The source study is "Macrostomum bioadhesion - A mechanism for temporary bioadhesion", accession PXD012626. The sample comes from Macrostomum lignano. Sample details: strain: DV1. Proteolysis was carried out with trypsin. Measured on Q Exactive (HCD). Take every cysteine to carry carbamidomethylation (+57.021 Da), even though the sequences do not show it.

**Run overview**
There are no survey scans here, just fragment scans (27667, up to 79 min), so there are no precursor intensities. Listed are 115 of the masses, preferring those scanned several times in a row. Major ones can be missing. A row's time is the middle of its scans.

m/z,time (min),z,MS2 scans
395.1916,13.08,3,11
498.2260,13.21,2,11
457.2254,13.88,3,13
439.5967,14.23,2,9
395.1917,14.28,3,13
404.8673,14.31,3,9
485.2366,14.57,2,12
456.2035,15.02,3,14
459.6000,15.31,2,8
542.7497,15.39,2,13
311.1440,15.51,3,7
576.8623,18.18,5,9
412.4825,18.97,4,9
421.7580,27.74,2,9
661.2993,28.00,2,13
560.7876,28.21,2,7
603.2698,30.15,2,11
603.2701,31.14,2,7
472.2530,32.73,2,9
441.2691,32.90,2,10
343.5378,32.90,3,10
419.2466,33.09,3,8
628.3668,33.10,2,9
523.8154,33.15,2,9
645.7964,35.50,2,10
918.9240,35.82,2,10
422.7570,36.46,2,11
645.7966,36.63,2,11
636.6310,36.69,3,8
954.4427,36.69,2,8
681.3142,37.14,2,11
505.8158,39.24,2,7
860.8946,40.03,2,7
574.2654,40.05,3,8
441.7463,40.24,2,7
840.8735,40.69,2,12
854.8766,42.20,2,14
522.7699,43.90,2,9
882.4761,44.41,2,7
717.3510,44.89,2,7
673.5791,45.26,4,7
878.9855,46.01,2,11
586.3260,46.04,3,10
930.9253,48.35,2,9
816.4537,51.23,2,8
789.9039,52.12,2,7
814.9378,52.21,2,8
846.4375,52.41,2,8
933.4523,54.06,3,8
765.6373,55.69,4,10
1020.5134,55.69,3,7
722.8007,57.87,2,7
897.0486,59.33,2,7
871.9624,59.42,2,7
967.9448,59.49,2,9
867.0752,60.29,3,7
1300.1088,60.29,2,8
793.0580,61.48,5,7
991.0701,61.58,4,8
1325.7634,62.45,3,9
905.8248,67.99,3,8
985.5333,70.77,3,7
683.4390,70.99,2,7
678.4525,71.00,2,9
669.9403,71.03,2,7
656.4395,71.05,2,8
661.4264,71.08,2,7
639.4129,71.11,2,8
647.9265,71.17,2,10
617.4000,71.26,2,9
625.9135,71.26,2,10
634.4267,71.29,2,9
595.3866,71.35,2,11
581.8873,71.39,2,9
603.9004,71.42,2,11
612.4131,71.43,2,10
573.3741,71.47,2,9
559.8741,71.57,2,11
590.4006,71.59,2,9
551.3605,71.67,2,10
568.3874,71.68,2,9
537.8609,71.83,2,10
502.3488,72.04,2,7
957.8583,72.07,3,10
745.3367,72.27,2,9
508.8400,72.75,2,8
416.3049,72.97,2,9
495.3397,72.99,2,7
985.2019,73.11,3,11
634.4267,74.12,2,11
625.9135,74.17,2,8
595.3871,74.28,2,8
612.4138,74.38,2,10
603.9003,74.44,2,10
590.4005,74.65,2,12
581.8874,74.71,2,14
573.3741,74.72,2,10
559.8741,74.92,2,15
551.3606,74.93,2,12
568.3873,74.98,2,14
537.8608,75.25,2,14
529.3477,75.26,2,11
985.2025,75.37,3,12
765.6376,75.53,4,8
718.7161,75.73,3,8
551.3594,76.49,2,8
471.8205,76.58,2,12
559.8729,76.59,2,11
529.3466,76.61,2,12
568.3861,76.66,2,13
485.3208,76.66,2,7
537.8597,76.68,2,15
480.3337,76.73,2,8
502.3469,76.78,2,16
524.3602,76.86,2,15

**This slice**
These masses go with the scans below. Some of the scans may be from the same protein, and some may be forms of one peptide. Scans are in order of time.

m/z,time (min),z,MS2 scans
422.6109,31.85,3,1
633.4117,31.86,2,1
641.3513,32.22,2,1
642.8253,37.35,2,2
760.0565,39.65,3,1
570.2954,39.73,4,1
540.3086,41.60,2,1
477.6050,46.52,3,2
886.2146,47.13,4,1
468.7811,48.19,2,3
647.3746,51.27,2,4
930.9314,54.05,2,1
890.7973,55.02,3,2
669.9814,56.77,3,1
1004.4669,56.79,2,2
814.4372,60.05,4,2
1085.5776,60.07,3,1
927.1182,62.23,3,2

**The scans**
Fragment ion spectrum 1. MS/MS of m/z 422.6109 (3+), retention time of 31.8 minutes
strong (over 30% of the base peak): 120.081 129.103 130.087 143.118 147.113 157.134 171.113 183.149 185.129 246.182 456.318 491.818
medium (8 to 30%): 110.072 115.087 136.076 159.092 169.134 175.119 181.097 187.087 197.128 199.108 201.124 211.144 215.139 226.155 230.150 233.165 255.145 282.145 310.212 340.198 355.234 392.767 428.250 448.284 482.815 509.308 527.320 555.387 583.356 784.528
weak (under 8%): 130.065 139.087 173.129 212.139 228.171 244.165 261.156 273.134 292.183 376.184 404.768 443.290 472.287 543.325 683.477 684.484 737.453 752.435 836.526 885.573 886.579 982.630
Assigned peaks:
ion	m/z
y1-H2O	129.103
y1-NH3	130.087
y1	147.113
a2	157.134
b2	185.129
y2-H2O	228.171
y2	246.182
internal VPI	310.212
y7++	392.767
internal PTTK	428.250
y8++	443.290
y4	456.318
y9-H2O++	482.815
y9++	491.818
internal PTTKV	527.320
y5	555.387
y6	683.477
y7	784.528
y8	885.573
y8 iso1	886.579
y9	982.630
Assignment: LAVPTTKVPIVK (confident, 99%)
Protein: VWFD domain-containing protein (A0A1I8JE62)

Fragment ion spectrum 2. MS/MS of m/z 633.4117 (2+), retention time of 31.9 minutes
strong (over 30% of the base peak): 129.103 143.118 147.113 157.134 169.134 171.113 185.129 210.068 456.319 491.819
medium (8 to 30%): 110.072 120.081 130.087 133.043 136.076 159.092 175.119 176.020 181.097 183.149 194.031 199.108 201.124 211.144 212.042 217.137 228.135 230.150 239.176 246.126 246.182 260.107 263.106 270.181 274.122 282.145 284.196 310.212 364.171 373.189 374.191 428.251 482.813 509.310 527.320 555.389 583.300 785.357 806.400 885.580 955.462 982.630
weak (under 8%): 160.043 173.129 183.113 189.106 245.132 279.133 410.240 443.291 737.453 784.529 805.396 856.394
The same neutral mass as scan 1, at another charge and at about the same time. Recurring here: scan 1's y2, y4, y5, y7, y8, y8++, y9 and y9++.
Assigned peaks:
ion	m/z
y1-H2O	129.103
y1-NH3	130.087
y1	147.113
a2	157.134
b2	185.129
y2	246.182
b3	284.196
internal VPI	310.212
internal PTTK	428.251
y8++	443.291
y4	456.319
y9-H2O++	482.813
y9++	491.819
internal PTTKV	527.320
y5	555.389
y7	784.529
y8	885.580
y9	982.630
Assignment: LAVPTTKVPIVK (confident, 99%)
Protein: VWFD domain-containing protein (A0A1I8JE62)

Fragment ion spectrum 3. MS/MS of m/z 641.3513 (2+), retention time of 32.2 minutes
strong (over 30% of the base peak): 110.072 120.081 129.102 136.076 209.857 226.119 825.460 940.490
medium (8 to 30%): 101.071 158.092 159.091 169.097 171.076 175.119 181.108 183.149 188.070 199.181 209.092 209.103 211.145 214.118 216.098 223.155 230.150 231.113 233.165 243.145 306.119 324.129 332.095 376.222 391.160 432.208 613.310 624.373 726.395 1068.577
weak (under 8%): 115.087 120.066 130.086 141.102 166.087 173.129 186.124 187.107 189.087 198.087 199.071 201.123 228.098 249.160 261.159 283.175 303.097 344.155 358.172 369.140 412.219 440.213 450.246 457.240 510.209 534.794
Assigned peaks:
ion	m/z
imm. Q	101.071
imm. F	120.081
imm. Y	136.076
y1-NH3	158.092
y1	175.119
a2	186.124
b2	214.118
internal NKD	358.172
internal VLY	376.222
b4-NH3	440.213
y3	450.246
b4	457.240
y8++	534.794
y4	613.310
y5	726.395
y6	825.460
y7	940.490
y8	1068.577
Assignment: VNKDVLYQFR (confident, 99%)
Protein: VWFD domain-containing protein (A0A1I8JE62)

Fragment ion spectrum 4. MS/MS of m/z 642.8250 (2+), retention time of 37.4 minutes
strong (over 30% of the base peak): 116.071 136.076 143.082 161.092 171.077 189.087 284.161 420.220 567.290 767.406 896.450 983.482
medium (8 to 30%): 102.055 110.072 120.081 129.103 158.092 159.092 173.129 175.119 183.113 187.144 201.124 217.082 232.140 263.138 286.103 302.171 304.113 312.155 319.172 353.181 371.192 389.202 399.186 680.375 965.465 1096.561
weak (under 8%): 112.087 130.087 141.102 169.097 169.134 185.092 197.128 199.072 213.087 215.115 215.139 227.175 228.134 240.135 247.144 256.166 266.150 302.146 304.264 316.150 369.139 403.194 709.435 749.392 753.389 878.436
Assigned peaks:
ion	m/z
imm. E	102.055
imm. R-NH3	112.087
imm. F	120.081
y1-NH3	158.092
a2	161.092
b2-H2O	171.077
internal IS-CO	173.129
y1	175.119
internal IS-H2O	183.113
internal TI-CO	187.144
b2	189.087
internal TI-H2O	197.128
internal SE-H2O	199.072
internal IS	201.124
y2-NH3	215.115
internal TI	215.139
internal SE	217.082
y2	232.140
b3-H2O	284.161
internal SES-H2O	286.103
y3-NH3	302.146
b3	302.171
internal SES	304.113
y3	319.172
b4-H2O	371.192
b4	389.202
y4-NH3	403.194
y4	420.220
y5	567.290
y6	680.375
y7-H2O	749.392
y7	767.406
y8-H2O	878.436
y8	896.450
y9-H2O	965.465
y9	983.482
y10	1096.561
Assignment: STISESLFTSGR (confident, 99%)
Protein: VWFD domain-containing protein (A0A1I8JE62)

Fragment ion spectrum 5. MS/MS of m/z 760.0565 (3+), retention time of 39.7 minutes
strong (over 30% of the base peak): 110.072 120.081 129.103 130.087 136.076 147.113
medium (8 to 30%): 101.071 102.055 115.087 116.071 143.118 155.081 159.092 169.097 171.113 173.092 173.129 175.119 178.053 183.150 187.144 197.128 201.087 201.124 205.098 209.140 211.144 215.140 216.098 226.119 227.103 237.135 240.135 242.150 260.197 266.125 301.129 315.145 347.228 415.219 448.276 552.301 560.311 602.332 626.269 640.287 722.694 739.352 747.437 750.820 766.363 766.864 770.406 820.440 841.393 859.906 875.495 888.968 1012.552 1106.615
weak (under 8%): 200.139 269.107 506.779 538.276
Assigned peaks:
ion	m/z
imm. Q	101.071
imm. H	110.072
y1-H2O	129.103
y1-NH3	130.087
imm. Y	136.076
a2	143.118
y1	147.113
imm. W	159.092
b2	171.113
internal SL-CO	173.129
internal LT-CO	187.144
internal LT-H2O	197.128
internal SL	201.124
internal HV-CO	209.140
internal LT	215.140
internal HV	237.135
b3-H2O	240.135
y2	260.197
internal HQ	266.125
internal MH	269.107
internal HY	301.129
internal QW	315.145
y3	347.228
y4	448.276
y8++	506.779
b6	640.287
b7	739.352
y6	747.437
b13++	766.363
b13++ iso1	766.864
y12++	770.406
y7	875.495
y8	1012.552
Assignment: IGSNMHVLNHYHQWLTSLK (confident, 99%)
Protein: VWFD domain-containing protein (A0A1I8JE62)

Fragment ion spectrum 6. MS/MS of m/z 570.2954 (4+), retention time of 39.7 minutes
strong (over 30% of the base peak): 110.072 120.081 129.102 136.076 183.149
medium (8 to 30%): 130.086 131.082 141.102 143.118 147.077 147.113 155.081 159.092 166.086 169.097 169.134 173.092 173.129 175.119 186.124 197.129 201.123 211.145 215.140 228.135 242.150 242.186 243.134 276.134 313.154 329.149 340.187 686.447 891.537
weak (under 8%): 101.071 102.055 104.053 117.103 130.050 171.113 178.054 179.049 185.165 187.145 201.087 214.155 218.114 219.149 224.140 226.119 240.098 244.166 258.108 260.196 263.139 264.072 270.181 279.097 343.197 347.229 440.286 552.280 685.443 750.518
Same neutral mass as scan 5, at another charge and at about the same time. Shared peaks include scan 5's b2, y1, y2 and y3.
Assigned peaks:
ion	m/z
imm. Q	101.071
imm. M	104.053
imm. H	110.072
y1-H2O	129.102
y1-NH3	130.086
imm. Y	136.076
a2	143.118
y1	147.113
imm. W	159.092
b2	171.113
y2-H2O	242.186
y2	260.196
y3	347.229
b10++	552.280
Assignment: IGSNMHVLNHYHQWLTSLK (fairly confident, 90%)
Protein: VWFD domain-containing protein (A0A1I8JE62)

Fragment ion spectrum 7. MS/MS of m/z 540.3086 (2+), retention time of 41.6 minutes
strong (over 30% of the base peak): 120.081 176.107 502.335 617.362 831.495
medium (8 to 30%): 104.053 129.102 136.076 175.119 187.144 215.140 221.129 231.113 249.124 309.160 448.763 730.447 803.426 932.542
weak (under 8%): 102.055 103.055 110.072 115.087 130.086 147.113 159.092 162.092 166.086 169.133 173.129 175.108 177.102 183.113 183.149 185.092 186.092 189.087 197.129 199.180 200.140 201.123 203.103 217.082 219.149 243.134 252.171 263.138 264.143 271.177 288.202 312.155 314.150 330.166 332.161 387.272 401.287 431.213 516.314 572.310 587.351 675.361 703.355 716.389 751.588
Assigned peaks:
ion	m/z
imm. F	120.081
internal TT-CO	175.108
y1	175.119
internal TT-H2O	185.092
internal TL-CO	187.144
internal DT-CO	189.087
internal TL-H2O	197.129
internal TT	203.103
internal TL	215.140
internal DT	217.082
a2	221.129
b2-H2O	231.113
b2	249.124
y2-NH3	271.177
y2	288.202
internal TLD-H2O	312.155
internal TLD	330.166
b3-H2O	332.161
y3	401.287
internal TTLD	431.213
y4	502.335
y5	617.362
y6	730.447
y7	831.495
y8	932.542
Assignment: FTTLDTIIR (confident, 99%)
Protein: VWFD domain-containing protein (A0A1I8JE62)

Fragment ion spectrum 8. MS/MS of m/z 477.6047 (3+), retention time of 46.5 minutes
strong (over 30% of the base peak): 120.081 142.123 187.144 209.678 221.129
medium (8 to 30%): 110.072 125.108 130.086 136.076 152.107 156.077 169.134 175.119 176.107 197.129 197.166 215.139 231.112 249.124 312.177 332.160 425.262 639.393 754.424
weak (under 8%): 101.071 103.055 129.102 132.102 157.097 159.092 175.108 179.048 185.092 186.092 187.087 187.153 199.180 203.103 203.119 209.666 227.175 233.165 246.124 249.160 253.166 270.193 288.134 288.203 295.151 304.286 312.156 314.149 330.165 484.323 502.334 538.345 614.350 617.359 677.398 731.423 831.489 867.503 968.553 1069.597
Assigned peaks:
ion	m/z
imm. H	110.072
imm. F	120.081
y1	156.077
internal TT-CO	175.108
internal TT-H2O	185.092
a2	187.144
b2-H2O	197.129
internal II-CO	199.180
internal TT	203.103
b2	215.139
internal TF-CO	221.129
internal II	227.175
internal TF-H2O	231.112
internal TF	249.124
internal IR	270.193
y2-NH3	295.151
internal TLD-H2O	312.156
y2	312.177
internal TLD	330.165
y3	425.262
internal TIIR	484.323
y4	538.345
y5	639.393
y6	754.424
y7	867.503
y8	968.553
y9	1069.597
Assignment: LTFTTLDTIIRH (confident, 99%)
Protein: VWFD domain-containing protein (A0A1I8JE62)

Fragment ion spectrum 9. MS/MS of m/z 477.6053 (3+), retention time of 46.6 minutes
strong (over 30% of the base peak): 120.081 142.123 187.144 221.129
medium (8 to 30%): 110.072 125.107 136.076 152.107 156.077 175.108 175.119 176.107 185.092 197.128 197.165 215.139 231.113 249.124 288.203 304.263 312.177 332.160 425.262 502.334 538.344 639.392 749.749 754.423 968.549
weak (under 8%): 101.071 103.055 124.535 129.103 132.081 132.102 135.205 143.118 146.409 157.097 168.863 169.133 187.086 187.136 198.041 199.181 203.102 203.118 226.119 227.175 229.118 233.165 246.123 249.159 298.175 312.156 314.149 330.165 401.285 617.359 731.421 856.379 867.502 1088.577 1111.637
The same precursor as scan 8 and at about the same time. Shared peaks include that scan's y1, y2, y3, y4, y5, y6, y7 and y8.
Assigned peaks:
ion	m/z
imm. H	110.072
imm. F	120.081
y1	156.077
internal TT-CO	175.108
internal TT-H2O	185.092
a2	187.144
b2-H2O	197.128
internal II-CO	199.181
internal TT	203.102
b2	215.139
internal TF-CO	221.129
internal II	227.175
internal LD	229.118
internal TF-H2O	231.113
internal TF	249.124
internal TLD-H2O	312.156
y2	312.177
internal TLD	330.165
y3	425.262
y4	538.344
y5	639.392
y6	754.423
y7	867.502
y8	968.549
Assignment: LTFTTLDTIIRH (confident, 99%)
Protein: VWFD domain-containing protein (A0A1I8JE62)

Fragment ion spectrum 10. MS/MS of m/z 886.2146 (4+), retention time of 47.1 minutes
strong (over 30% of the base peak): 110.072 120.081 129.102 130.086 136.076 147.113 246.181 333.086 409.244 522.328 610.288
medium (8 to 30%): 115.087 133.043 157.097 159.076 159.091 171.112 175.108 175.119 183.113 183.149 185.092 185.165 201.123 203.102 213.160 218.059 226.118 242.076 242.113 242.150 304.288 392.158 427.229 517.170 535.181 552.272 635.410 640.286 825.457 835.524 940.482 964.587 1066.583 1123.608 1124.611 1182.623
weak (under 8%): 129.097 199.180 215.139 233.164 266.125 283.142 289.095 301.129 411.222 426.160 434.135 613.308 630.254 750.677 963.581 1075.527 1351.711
Assigned peaks:
ion	m/z
imm. H	110.072
imm. F	120.081
imm. Y	136.076
imm. W	159.091
b2	171.112
y1	175.119
b10++	552.272
y4	613.308
b6	640.286
y6	825.457
y7	940.482
y9	1182.623
Assignment: IGSNMHVLNHYHQWLTSLKVNKDVLYQFR at M+1 (fairly confident, 90%)
Protein: VWFD domain-containing protein (A0A1I8JE62)

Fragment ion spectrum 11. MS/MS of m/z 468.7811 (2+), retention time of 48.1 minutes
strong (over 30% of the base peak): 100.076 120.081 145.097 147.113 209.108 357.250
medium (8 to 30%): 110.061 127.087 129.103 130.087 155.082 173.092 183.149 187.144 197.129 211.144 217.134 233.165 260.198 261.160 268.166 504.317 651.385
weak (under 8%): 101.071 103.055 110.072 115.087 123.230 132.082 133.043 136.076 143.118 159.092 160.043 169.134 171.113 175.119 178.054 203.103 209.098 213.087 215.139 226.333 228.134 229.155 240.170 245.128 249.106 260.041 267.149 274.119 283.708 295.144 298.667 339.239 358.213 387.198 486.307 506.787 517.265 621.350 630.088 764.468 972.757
Assigned peaks:
ion	m/z
imm. F	120.081
y1-H2O	129.103
y1-NH3	130.087
a2	145.097
y1	147.113
b2-H2O	155.082
b2	173.092
internal PL-CO	183.149
internal TL-CO	187.144
internal TL-H2O	197.129
internal PL	211.144
internal TL	215.139
internal FP-CO	217.134
internal LF-CO	233.165
internal FP	245.128
y2	260.198
internal LF	261.160
internal FF-CO	267.149
b3-H2O	268.166
internal FF	295.144
y3-H2O	339.239
y3	357.250
internal FPL	358.213
y4-H2O	486.307
y4	504.317
y5	651.385
y6	764.468
Assignment: ATLFFPLK (confident, 99%)
Protein: VWFD domain-containing protein (A0A1I8JE62)

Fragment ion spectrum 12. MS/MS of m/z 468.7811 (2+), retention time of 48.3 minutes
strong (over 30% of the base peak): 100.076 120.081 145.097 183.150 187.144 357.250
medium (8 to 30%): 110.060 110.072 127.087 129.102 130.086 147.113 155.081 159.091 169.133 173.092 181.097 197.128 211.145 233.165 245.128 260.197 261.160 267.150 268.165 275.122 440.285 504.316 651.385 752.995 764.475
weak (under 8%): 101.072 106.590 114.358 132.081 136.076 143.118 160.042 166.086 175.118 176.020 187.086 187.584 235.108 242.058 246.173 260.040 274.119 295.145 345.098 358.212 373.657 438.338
The same precursor as scan 11 and at about the same time. Recurring here: scan 11's b2, y1, y2, y3, y4, y5 and y6.
Assigned peaks:
ion	m/z
imm. F	120.081
y1-H2O	129.102
y1-NH3	130.086
a2	145.097
y1	147.113
b2-H2O	155.081
b2	173.092
internal PL-CO	183.150
internal PL	211.145
internal LF-CO	233.165
internal FP	245.128
y2	260.197
internal LF	261.160
internal FF-CO	267.150
b3-H2O	268.165
internal FF	295.145
y3	357.250
internal FPL	358.212
y4	504.316
y5	651.385
y6	764.475
Assignment: ATLFFPLK (confident, 99%)
Protein: VWFD domain-containing protein (A0A1I8JE62)

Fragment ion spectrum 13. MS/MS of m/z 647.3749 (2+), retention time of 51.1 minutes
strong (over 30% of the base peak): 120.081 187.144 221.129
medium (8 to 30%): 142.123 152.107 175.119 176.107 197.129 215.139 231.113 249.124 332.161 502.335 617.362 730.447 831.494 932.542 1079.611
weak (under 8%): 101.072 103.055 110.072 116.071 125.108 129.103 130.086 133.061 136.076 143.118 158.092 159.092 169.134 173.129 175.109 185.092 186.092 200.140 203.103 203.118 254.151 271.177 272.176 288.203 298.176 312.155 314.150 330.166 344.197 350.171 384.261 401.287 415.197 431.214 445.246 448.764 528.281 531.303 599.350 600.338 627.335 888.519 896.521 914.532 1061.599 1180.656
Relative to scan 8, the neutral mass is about 137.06 Da lighter. Recurring here: that scan's b2. Shifted by that mass: scan 8's y2 to 175.119 (y1 here), y3 to 288.203 (y2 here), y4 to 401.287 (y3 here), y5 to 502.335 (y4 here), y6 to 617.362 (y5 here).
Assigned peaks:
ion	m/z
imm. F	120.081
y1-NH3	158.092
internal TT-CO	175.109
y1	175.119
internal TT-H2O	185.092
a2	187.144
b2-H2O	197.129
internal TT	203.103
b2	215.139
internal TF-CO	221.129
internal TF-H2O	231.113
internal TF	249.124
y2-NH3	271.177
y2	288.203
internal TLD-H2O	312.155
internal TLD	330.166
internal TFT-H2O	332.161
b3-H2O	344.197
internal TFT	350.171
y3-NH3	384.261
y3	401.287
internal TTLD	431.214
b4-H2O	445.246
y4	502.335
y9-H2O++	531.303
y5-H2O	599.350
y5-NH3	600.338
y5	617.362
y6	730.447
y7	831.494
y8-H2O	914.532
y8	932.542
y9-H2O	1061.599
y9	1079.611
y10	1180.656
Assignment: LTFTTLDTIIR (confident, 99%)
Protein: VWFD domain-containing protein (A0A1I8JE62)

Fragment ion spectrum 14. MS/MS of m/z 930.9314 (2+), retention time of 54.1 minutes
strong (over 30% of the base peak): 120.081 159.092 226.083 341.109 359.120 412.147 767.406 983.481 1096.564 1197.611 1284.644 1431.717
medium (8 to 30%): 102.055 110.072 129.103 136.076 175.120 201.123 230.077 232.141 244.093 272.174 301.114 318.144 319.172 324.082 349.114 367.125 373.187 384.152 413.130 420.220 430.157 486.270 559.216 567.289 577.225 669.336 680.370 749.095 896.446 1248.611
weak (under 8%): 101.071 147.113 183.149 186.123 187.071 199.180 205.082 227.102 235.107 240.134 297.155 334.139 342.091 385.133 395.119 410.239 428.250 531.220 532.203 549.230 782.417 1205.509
Relative to scan 4, the neutral mass is about 576.21 Da heavier. The peaks in common include scan 4's y3, y4, y5, y6, y7, y8, y9 and y10.
Assigned peaks:
ion	m/z
a1	102.055
imm. F	120.081
y1	175.120
internal DA	187.071
internal IS	201.123
b2-H2O	226.083
internal ND	230.077
y2	232.141
internal FS	235.107
b2	244.093
internal NDA	301.114
y3	319.172
internal DAF	334.139
b3-H2O	341.109
b3-NH3	342.091
b3	359.120
b4-H2O	412.147
b4-NH3	413.130
y4	420.220
b4	430.157
a5	549.230
b5-H2O	559.216
y5	567.289
b5	577.225
y6	680.370
y7	767.406
y8	896.446
y9	983.481
y10	1096.564
y11	1197.611
y12	1284.644
y13	1431.717
Assignment: ENDAFSTISESLFTSGR (confident, 99%)
Protein: VWFD domain-containing protein (A0A1I8JE62)

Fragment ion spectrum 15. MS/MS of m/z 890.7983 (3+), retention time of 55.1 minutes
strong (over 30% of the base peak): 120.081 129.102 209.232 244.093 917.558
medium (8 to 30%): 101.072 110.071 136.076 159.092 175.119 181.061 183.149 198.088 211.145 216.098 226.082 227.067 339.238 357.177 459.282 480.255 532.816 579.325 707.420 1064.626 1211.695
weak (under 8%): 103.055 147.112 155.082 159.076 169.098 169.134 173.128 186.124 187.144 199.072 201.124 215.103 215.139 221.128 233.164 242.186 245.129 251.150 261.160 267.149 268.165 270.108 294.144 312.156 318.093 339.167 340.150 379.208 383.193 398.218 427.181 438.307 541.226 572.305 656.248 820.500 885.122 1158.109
Assigned peaks:
ion	m/z
a1	101.072
imm. F	120.081
internal TG	159.076
internal LS-CO	173.128
y1	175.119
internal PL-CO	183.149
internal GK	186.124
internal TL-CO	187.144
internal LS	201.124
internal PL	211.145
internal VD	215.103
internal TL	215.139
a2	216.098
b2-H2O	226.082
b2-NH3	227.067
internal LF-CO	233.164
internal LK	242.186
b2	244.093
internal FP	245.129
internal LF	261.160
internal SDD	318.093
b3-H2O	339.167
internal PLK	339.238
b3-NH3	340.150
b3	357.177
y3	379.208
b4-NH3	427.181
internal PLKV	438.307
y8++	459.282
y4	480.255
y9++	532.816
b5-H2O	541.226
y5	579.325
b6-H2O	656.248
y6	707.420
y7	820.500
precursor-NH3+++	885.122
y8	917.558
y9	1064.626
y10	1211.695
Assignment: QDLSDDTGKVDATLFFPLKVTGFR (fairly confident, 90%)
Protein: VWFD domain-containing protein (A0A1I8JE62)

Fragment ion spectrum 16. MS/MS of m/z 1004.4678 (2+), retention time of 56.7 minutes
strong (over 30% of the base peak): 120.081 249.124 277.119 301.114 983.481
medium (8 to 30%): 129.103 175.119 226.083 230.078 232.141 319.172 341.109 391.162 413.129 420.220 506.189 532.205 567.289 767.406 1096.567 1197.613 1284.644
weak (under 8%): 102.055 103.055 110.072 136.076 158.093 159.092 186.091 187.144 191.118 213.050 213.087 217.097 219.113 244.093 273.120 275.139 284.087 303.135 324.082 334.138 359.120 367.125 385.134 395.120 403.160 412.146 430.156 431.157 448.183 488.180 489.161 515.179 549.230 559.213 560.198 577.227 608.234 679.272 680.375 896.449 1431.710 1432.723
Against scan 14, this peptide measures about 147.07 Da heavier. Shared peaks include that scan's y6, y7, y8, y9, y10, y11, y12 and y13. Shifted by that mass: scan 14's b2 to 391.162 (b3 here), b3 to 506.189 (b4 here), b4 to 577.227 (b5 here).
Assigned peaks:
ion	m/z
imm. E	102.055
imm. F	120.081
y1-NH3	158.093
y1	175.119
internal AF-CO	191.118
internal AF	219.113
internal EN-H2O	226.083
internal ND	230.078
y2	232.141
internal EN	244.093
a2	249.124
b2	277.119
internal NDA	301.114
y3	319.172
internal DAF	334.138
internal END-H2O	341.109
internal END	359.120
b3	391.162
y4	420.220
internal ENDA	430.156
internal NDAF	448.183
b4-H2O	488.180
b4-NH3	489.161
b4	506.189
a5	549.230
b5-H2O	559.213
b5-NH3	560.198
y5	567.289
b5	577.227
y6	680.375
y7	767.406
y8	896.449
y9	983.481
y10	1096.567
y11	1197.613
y12	1284.644
y13	1431.710
y13 iso1	1432.723
Assignment: FENDAFSTISESLFTSGR (confident, 99%)
Protein: VWFD domain-containing protein (A0A1I8JE62)

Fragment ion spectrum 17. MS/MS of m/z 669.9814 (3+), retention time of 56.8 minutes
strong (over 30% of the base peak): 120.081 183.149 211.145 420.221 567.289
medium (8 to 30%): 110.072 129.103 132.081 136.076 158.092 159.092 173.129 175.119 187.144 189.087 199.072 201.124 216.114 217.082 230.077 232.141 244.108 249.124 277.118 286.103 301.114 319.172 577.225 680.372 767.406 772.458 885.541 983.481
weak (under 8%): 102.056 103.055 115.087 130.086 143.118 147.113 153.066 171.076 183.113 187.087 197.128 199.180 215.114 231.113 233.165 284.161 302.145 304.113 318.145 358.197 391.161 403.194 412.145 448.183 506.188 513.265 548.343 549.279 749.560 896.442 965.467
The same neutral mass as scan 16, in a different charge state and at about the same time. Shared peaks include that scan's y2, y3, y4, y5, y6, y7, y8 and y9.
Assigned peaks:
ion	m/z
imm. E	102.056
imm. F	120.081
y1-NH3	158.092
internal ST-H2O	171.076
internal IS-CO	173.129
y1	175.119
internal IS-H2O	183.113
internal ST	189.087
internal SE-H2O	199.072
internal IS	201.124
y2-NH3	215.114
internal SE	217.082
internal ND	230.077
y2	232.141
a2	249.124
b2	277.118
internal SES-H2O	286.103
internal NDA	301.114
y3-NH3	302.145
internal SES	304.113
y3	319.172
b3	391.161
y4-NH3	403.194
y4	420.221
internal NDAF	448.183
b4	506.188
y5-H2O	549.279
y5	567.289
b5	577.225
y6	680.372
y7	767.406
y8	896.442
y9-H2O	965.467
y9	983.481
Assignment: FENDAFSTISESLFTSGR (confident, 99%)
Protein: VWFD domain-containing protein (A0A1I8JE62)

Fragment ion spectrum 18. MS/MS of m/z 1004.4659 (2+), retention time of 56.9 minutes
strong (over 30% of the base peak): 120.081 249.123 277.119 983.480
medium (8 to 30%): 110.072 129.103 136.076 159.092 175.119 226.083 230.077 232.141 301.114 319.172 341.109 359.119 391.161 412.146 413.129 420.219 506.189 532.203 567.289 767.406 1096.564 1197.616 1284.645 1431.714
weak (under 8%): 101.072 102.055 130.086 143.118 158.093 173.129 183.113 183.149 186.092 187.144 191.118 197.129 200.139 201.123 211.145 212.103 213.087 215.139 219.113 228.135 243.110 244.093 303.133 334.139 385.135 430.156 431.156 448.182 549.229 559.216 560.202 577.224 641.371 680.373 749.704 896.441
Same precursor as scan 16 and at about the same time. The peaks in common include that scan's y6, y7, y8, y9, y10, y11, y12 and y13.
Assigned peaks:
ion	m/z
imm. E	102.055
imm. F	120.081
y1-NH3	158.093
internal IS-CO	173.129
y1	175.119
internal IS-H2O	183.113
internal TI-CO	187.144
internal AF-CO	191.118
internal TI-H2O	197.129
internal IS	201.123
internal TI	215.139
internal AF	219.113
internal EN-H2O	226.083
internal ND	230.077
y2	232.141
internal EN	244.093
a2	249.123
b2	277.119
internal NDA	301.114
y3	319.172
internal DAF	334.139
internal END-H2O	341.109
internal END	359.119
b3	391.161
y4	420.219
internal ENDA	430.156
internal NDAF	448.182
b4	506.189
a5	549.229
b5-H2O	559.216
b5-NH3	560.202
y5	567.289
b5	577.224
y6	680.373
y7	767.406
y8	896.441
y9	983.480
y10	1096.564
y11	1197.616
y12	1284.645
y13	1431.714
Assignment: FENDAFSTISESLFTSGR (confident, 99%)
Protein: VWFD domain-containing protein (A0A1I8JE62)

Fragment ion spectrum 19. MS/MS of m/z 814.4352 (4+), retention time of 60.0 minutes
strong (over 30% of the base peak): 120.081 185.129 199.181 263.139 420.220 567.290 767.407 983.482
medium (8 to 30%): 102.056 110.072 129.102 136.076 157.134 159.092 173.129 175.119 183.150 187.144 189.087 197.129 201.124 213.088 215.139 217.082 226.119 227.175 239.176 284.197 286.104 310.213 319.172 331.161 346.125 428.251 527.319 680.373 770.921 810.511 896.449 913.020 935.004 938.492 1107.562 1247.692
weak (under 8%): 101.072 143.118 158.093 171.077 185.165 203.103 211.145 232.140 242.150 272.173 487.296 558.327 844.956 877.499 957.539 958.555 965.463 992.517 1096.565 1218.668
Against scan 17, this peptide measures about 1246.79 Da heavier. Recurring here: that scan's y2, y3, y4, y5, y6, y7, y8 and y9.
Assigned peaks:
ion	m/z
imm. E	102.056
imm. F	120.081
a2	157.134
y1-NH3	158.093
internal ST-H2O	171.077
internal IS-CO	173.129
y1	175.119
internal PI-CO	183.150
b2	185.129
internal TI-CO	187.144
internal ST	189.087
internal VP	197.129
internal IS	201.124
internal TT	203.103
internal PI	211.145
internal TI	215.139
internal SE	217.082
y2	232.140
b3	284.197
internal VPI	310.213
y3	319.172
y4	420.220
internal PTTK	428.251
internal PTTKV	527.319
y5	567.290
y6	680.373
y7	767.407
b8	810.511
y8	896.449
y9-H2O	965.463
y9	983.482
y10	1096.565
Assignment: LAVPTTKVPIVKFENDAFSTISESLFTSGR (fairly confident, 90%)
Protein: VWFD domain-containing protein (A0A1I8JE62)

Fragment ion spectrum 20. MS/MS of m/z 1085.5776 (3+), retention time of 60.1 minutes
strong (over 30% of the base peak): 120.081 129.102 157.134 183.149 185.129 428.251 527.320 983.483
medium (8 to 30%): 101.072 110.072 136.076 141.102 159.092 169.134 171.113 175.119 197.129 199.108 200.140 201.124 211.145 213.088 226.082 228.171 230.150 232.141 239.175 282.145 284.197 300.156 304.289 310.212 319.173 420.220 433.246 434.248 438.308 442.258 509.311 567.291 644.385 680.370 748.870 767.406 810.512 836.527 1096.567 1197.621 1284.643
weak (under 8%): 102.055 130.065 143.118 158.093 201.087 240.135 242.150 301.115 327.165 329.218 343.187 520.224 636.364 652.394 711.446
Same neutral mass as scan 19, at another charge and at about the same time. Shared peaks include scan 19's y2, y3, y4, y5, y6, y7, y9 and y10.
Assigned peaks:
ion	m/z
imm. E	102.055
imm. F	120.081
a2	157.134
y1-NH3	158.093
y1	175.119
b2	185.129
y2	232.141
internal PTT-H2O	282.145
b3	284.197
internal PTT	300.156
internal NDA	301.115
internal VPI	310.212
y3	319.173
internal TKV	329.218
y4	420.220
internal PTTK	428.251
internal KVPI	438.308
internal PTTKV	527.320
y5	567.291
y6	680.370
b7	711.446
y7	767.406
b8	810.512
y9	983.483
y10	1096.567
y11	1197.621
y12	1284.643
Assignment: LAVPTTKVPIVKFENDAFSTISESLFTSGR (confident, 99%)
Protein: VWFD domain-containing protein (A0A1I8JE62)

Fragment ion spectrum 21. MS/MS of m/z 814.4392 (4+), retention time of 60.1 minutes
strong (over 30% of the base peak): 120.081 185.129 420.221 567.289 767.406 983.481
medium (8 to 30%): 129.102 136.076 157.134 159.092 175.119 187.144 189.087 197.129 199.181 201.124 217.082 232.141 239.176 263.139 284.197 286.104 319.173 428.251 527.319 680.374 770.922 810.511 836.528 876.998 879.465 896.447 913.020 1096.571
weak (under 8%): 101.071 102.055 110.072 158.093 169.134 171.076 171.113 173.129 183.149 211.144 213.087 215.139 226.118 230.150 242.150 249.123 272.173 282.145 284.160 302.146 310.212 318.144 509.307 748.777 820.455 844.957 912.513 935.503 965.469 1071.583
The same precursor as scan 19 and at about the same time. The peaks in common include scan 19's y3, y4, y5, y6, y7, y8, y9 and y10.
Assigned peaks:
ion	m/z
imm. E	102.055
imm. F	120.081
a2	157.134
y1-NH3	158.093
internal VP-CO	169.134
internal ST-H2O	171.076
internal AV	171.113
internal IS-CO	173.129
y1	175.119
internal PI-CO	183.149
b2	185.129
internal TI-CO	187.144
internal ST	189.087
internal VP	197.129
internal IS	201.124
internal PI	211.144
internal TI	215.139
internal SE	217.082
internal TK	230.150
y2	232.141
internal FT	249.123
b3	284.197
y3-NH3	302.146
internal VPI	310.212
y3	319.173
y4	420.221
internal PTTK	428.251
internal PTTKV	527.319
y5	567.289
y6	680.374
y7	767.406
b8	810.511
b16++	876.998
y8	896.447
b17++	912.513
b17++ iso1	913.020
y9-H2O	965.469
y9	983.481
b20-NH3++	1071.583
y10	1096.571
Assignment: LAVPTTKVPIVKFENDAFSTISESLFTSGR (confident, 99%)
Protein: VWFD domain-containing protein (A0A1I8JE62)

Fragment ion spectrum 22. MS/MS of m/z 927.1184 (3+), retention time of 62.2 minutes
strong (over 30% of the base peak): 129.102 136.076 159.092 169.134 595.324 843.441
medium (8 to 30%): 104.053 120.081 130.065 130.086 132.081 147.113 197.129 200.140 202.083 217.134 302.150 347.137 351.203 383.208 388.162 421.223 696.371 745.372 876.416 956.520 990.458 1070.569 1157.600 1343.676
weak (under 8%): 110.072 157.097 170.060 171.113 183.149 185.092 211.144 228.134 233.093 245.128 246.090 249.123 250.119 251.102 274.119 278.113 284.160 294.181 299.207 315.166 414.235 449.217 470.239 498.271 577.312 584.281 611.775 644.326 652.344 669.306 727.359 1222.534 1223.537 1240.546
Assigned peaks:
ion	m/z
imm. M	104.053
imm. F	120.081
y1-H2O	129.102
y1-NH3	130.086
imm. Y	136.076
y1	147.113
internal SP-CO	157.097
imm. W	159.092
internal PV-CO	169.134
internal VA	171.113
internal SP	185.092
internal PV	197.129
internal NI-CO	200.140
internal SN	202.083
b2-NH3	211.144
internal PF-CO	217.134
internal NI	228.134
internal YS-H2O	233.093
internal PF	245.128
internal MN	246.090
internal FT	249.123
internal NY-CO	250.119
internal YS	251.102
internal WS	274.119
internal NY	278.113
internal SPV	284.160
y2	294.181
b3	299.207
internal PFG	302.150
internal SNI	315.166
internal TMN	347.137
y3	351.203
internal PVW	383.208
internal WSN	388.162
b4	414.235
internal PFGF	449.217
internal SPVW	470.239
y4	498.271
internal PVWSN	584.281
y5	595.324
b11-H2O++	611.775
b6	644.326
b12++	669.306
y6	696.371
b7-H2O	727.359
b7	745.372
y7	843.441
b8	876.416
y8	956.520
b9	990.458
y9	1070.569
y10	1157.600
b11-H2O	1222.534
b11-H2O iso1	1223.537
b11	1240.546
y11	1343.676
Assignment: KVADETTMNYSPVWSNIFTPFGFK (confident, 99%)
Protein: VWFD domain-containing protein (A0A1I8JE62)

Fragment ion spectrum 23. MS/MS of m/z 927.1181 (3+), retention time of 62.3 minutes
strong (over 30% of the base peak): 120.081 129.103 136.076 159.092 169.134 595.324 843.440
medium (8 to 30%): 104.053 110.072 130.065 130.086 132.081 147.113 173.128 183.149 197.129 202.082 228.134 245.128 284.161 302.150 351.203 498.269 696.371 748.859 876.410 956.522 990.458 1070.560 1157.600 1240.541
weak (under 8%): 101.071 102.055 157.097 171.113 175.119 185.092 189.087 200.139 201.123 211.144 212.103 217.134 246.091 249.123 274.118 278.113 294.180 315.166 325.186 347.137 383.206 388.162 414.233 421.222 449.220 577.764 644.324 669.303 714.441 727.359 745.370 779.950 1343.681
The same precursor as scan 22 and at about the same time. Recurring here: that scan's y4, y5, y6, y7, y8, y9, y10 and y11.
Assigned peaks:
ion	m/z
imm. E	102.055
imm. M	104.053
imm. F	120.081
y1-H2O	129.103
y1-NH3	130.086
imm. Y	136.076
y1	147.113
internal SP-CO	157.097
imm. W	159.092
internal PV-CO	169.134
internal VA	171.113
internal SP	185.092
internal PV	197.129
internal NI-CO	200.139
internal SN	202.082
b2-NH3	211.144
internal PF-CO	217.134
internal NI	228.134
internal PF	245.128
internal MN	246.091
internal FT	249.123
internal WS	274.118
internal NY	278.113
internal SPV	284.161
y2	294.180
internal PFG	302.150
internal SNI	315.166
internal TMN	347.137
y3	351.203
internal PVW	383.206
internal WSN	388.162
b4	414.233
internal PFGF	449.220
y4	498.269
y5	595.324
b6	644.324
b12++	669.303
y6	696.371
b7-H2O	727.359
b7	745.370
y7	843.440
b8	876.410
y8	956.522
b9	990.458
y9	1070.560
y10	1157.600
b11	1240.541
y11	1343.681
Assignment: KVADETTMNYSPVWSNIFTPFGFK (confident, 99%)
Protein: VWFD domain-containing protein (A0A1I8JE62)

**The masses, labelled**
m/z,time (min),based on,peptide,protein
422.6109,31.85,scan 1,LAVPTTKVPIVK,VWFD domain-containing protein (A0A1I8JE62)
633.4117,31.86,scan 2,LAVPTTKVPIVK,VWFD domain-containing protein (A0A1I8JE62)
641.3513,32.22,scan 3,VNKDVLYQFR,VWFD domain-containing protein (A0A1I8JE62)
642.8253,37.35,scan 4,STISESLFTSGR,VWFD domain-containing protein (A0A1I8JE62)
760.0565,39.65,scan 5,IGSNMHVLNHYHQWLTSLK,VWFD domain-containing protein (A0A1I8JE62)
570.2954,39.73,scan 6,IGSNMHVLNHYHQWLTSLK,VWFD domain-containing protein (A0A1I8JE62)
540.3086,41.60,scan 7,FTTLDTIIR,VWFD domain-containing protein (A0A1I8JE62)
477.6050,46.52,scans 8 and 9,LTFTTLDTIIRH,VWFD domain-containing protein (A0A1I8JE62)
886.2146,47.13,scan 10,IGSNMHVLNHYHQWLTSLKVNKDVLYQFR at M+1,VWFD domain-containing protein (A0A1I8JE62)
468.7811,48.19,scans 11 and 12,ATLFFPLK,VWFD domain-containing protein (A0A1I8JE62)
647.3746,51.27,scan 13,LTFTTLDTIIR,VWFD domain-containing protein (A0A1I8JE62)
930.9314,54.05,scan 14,ENDAFSTISESLFTSGR,VWFD domain-containing protein (A0A1I8JE62)
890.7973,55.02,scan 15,QDLSDDTGKVDATLFFPLKVTGFR,VWFD domain-containing protein (A0A1I8JE62)
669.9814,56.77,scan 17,FENDAFSTISESLFTSGR,VWFD domain-containing protein (A0A1I8JE62)
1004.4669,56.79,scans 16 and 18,FENDAFSTISESLFTSGR,VWFD domain-containing protein (A0A1I8JE62)
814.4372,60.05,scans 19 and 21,LAVPTTKVPIVKFENDAFSTISESLFTSGR,VWFD domain-containing protein (A0A1I8JE62)
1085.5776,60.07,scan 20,LAVPTTKVPIVKFENDAFSTISESLFTSGR,VWFD domain-containing protein (A0A1I8JE62)
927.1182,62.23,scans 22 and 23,KVADETTMNYSPVWSNIFTPFGFK,VWFD domain-containing protein (A0A1I8JE62)

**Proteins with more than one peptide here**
- Scans 1, 2, 3, 4, 5, 6, 7, 8, 9, 10, 11, 12, 13, 14, 15, 16, 17, 18, 19, 20, 21, 22 and 23: 14 peptides of VWFD domain-containing protein (A0A1I8JE62). These scans cover residues 948-971, 973-1001, 1018-1059 and 1061-1084 of its 2081 residues.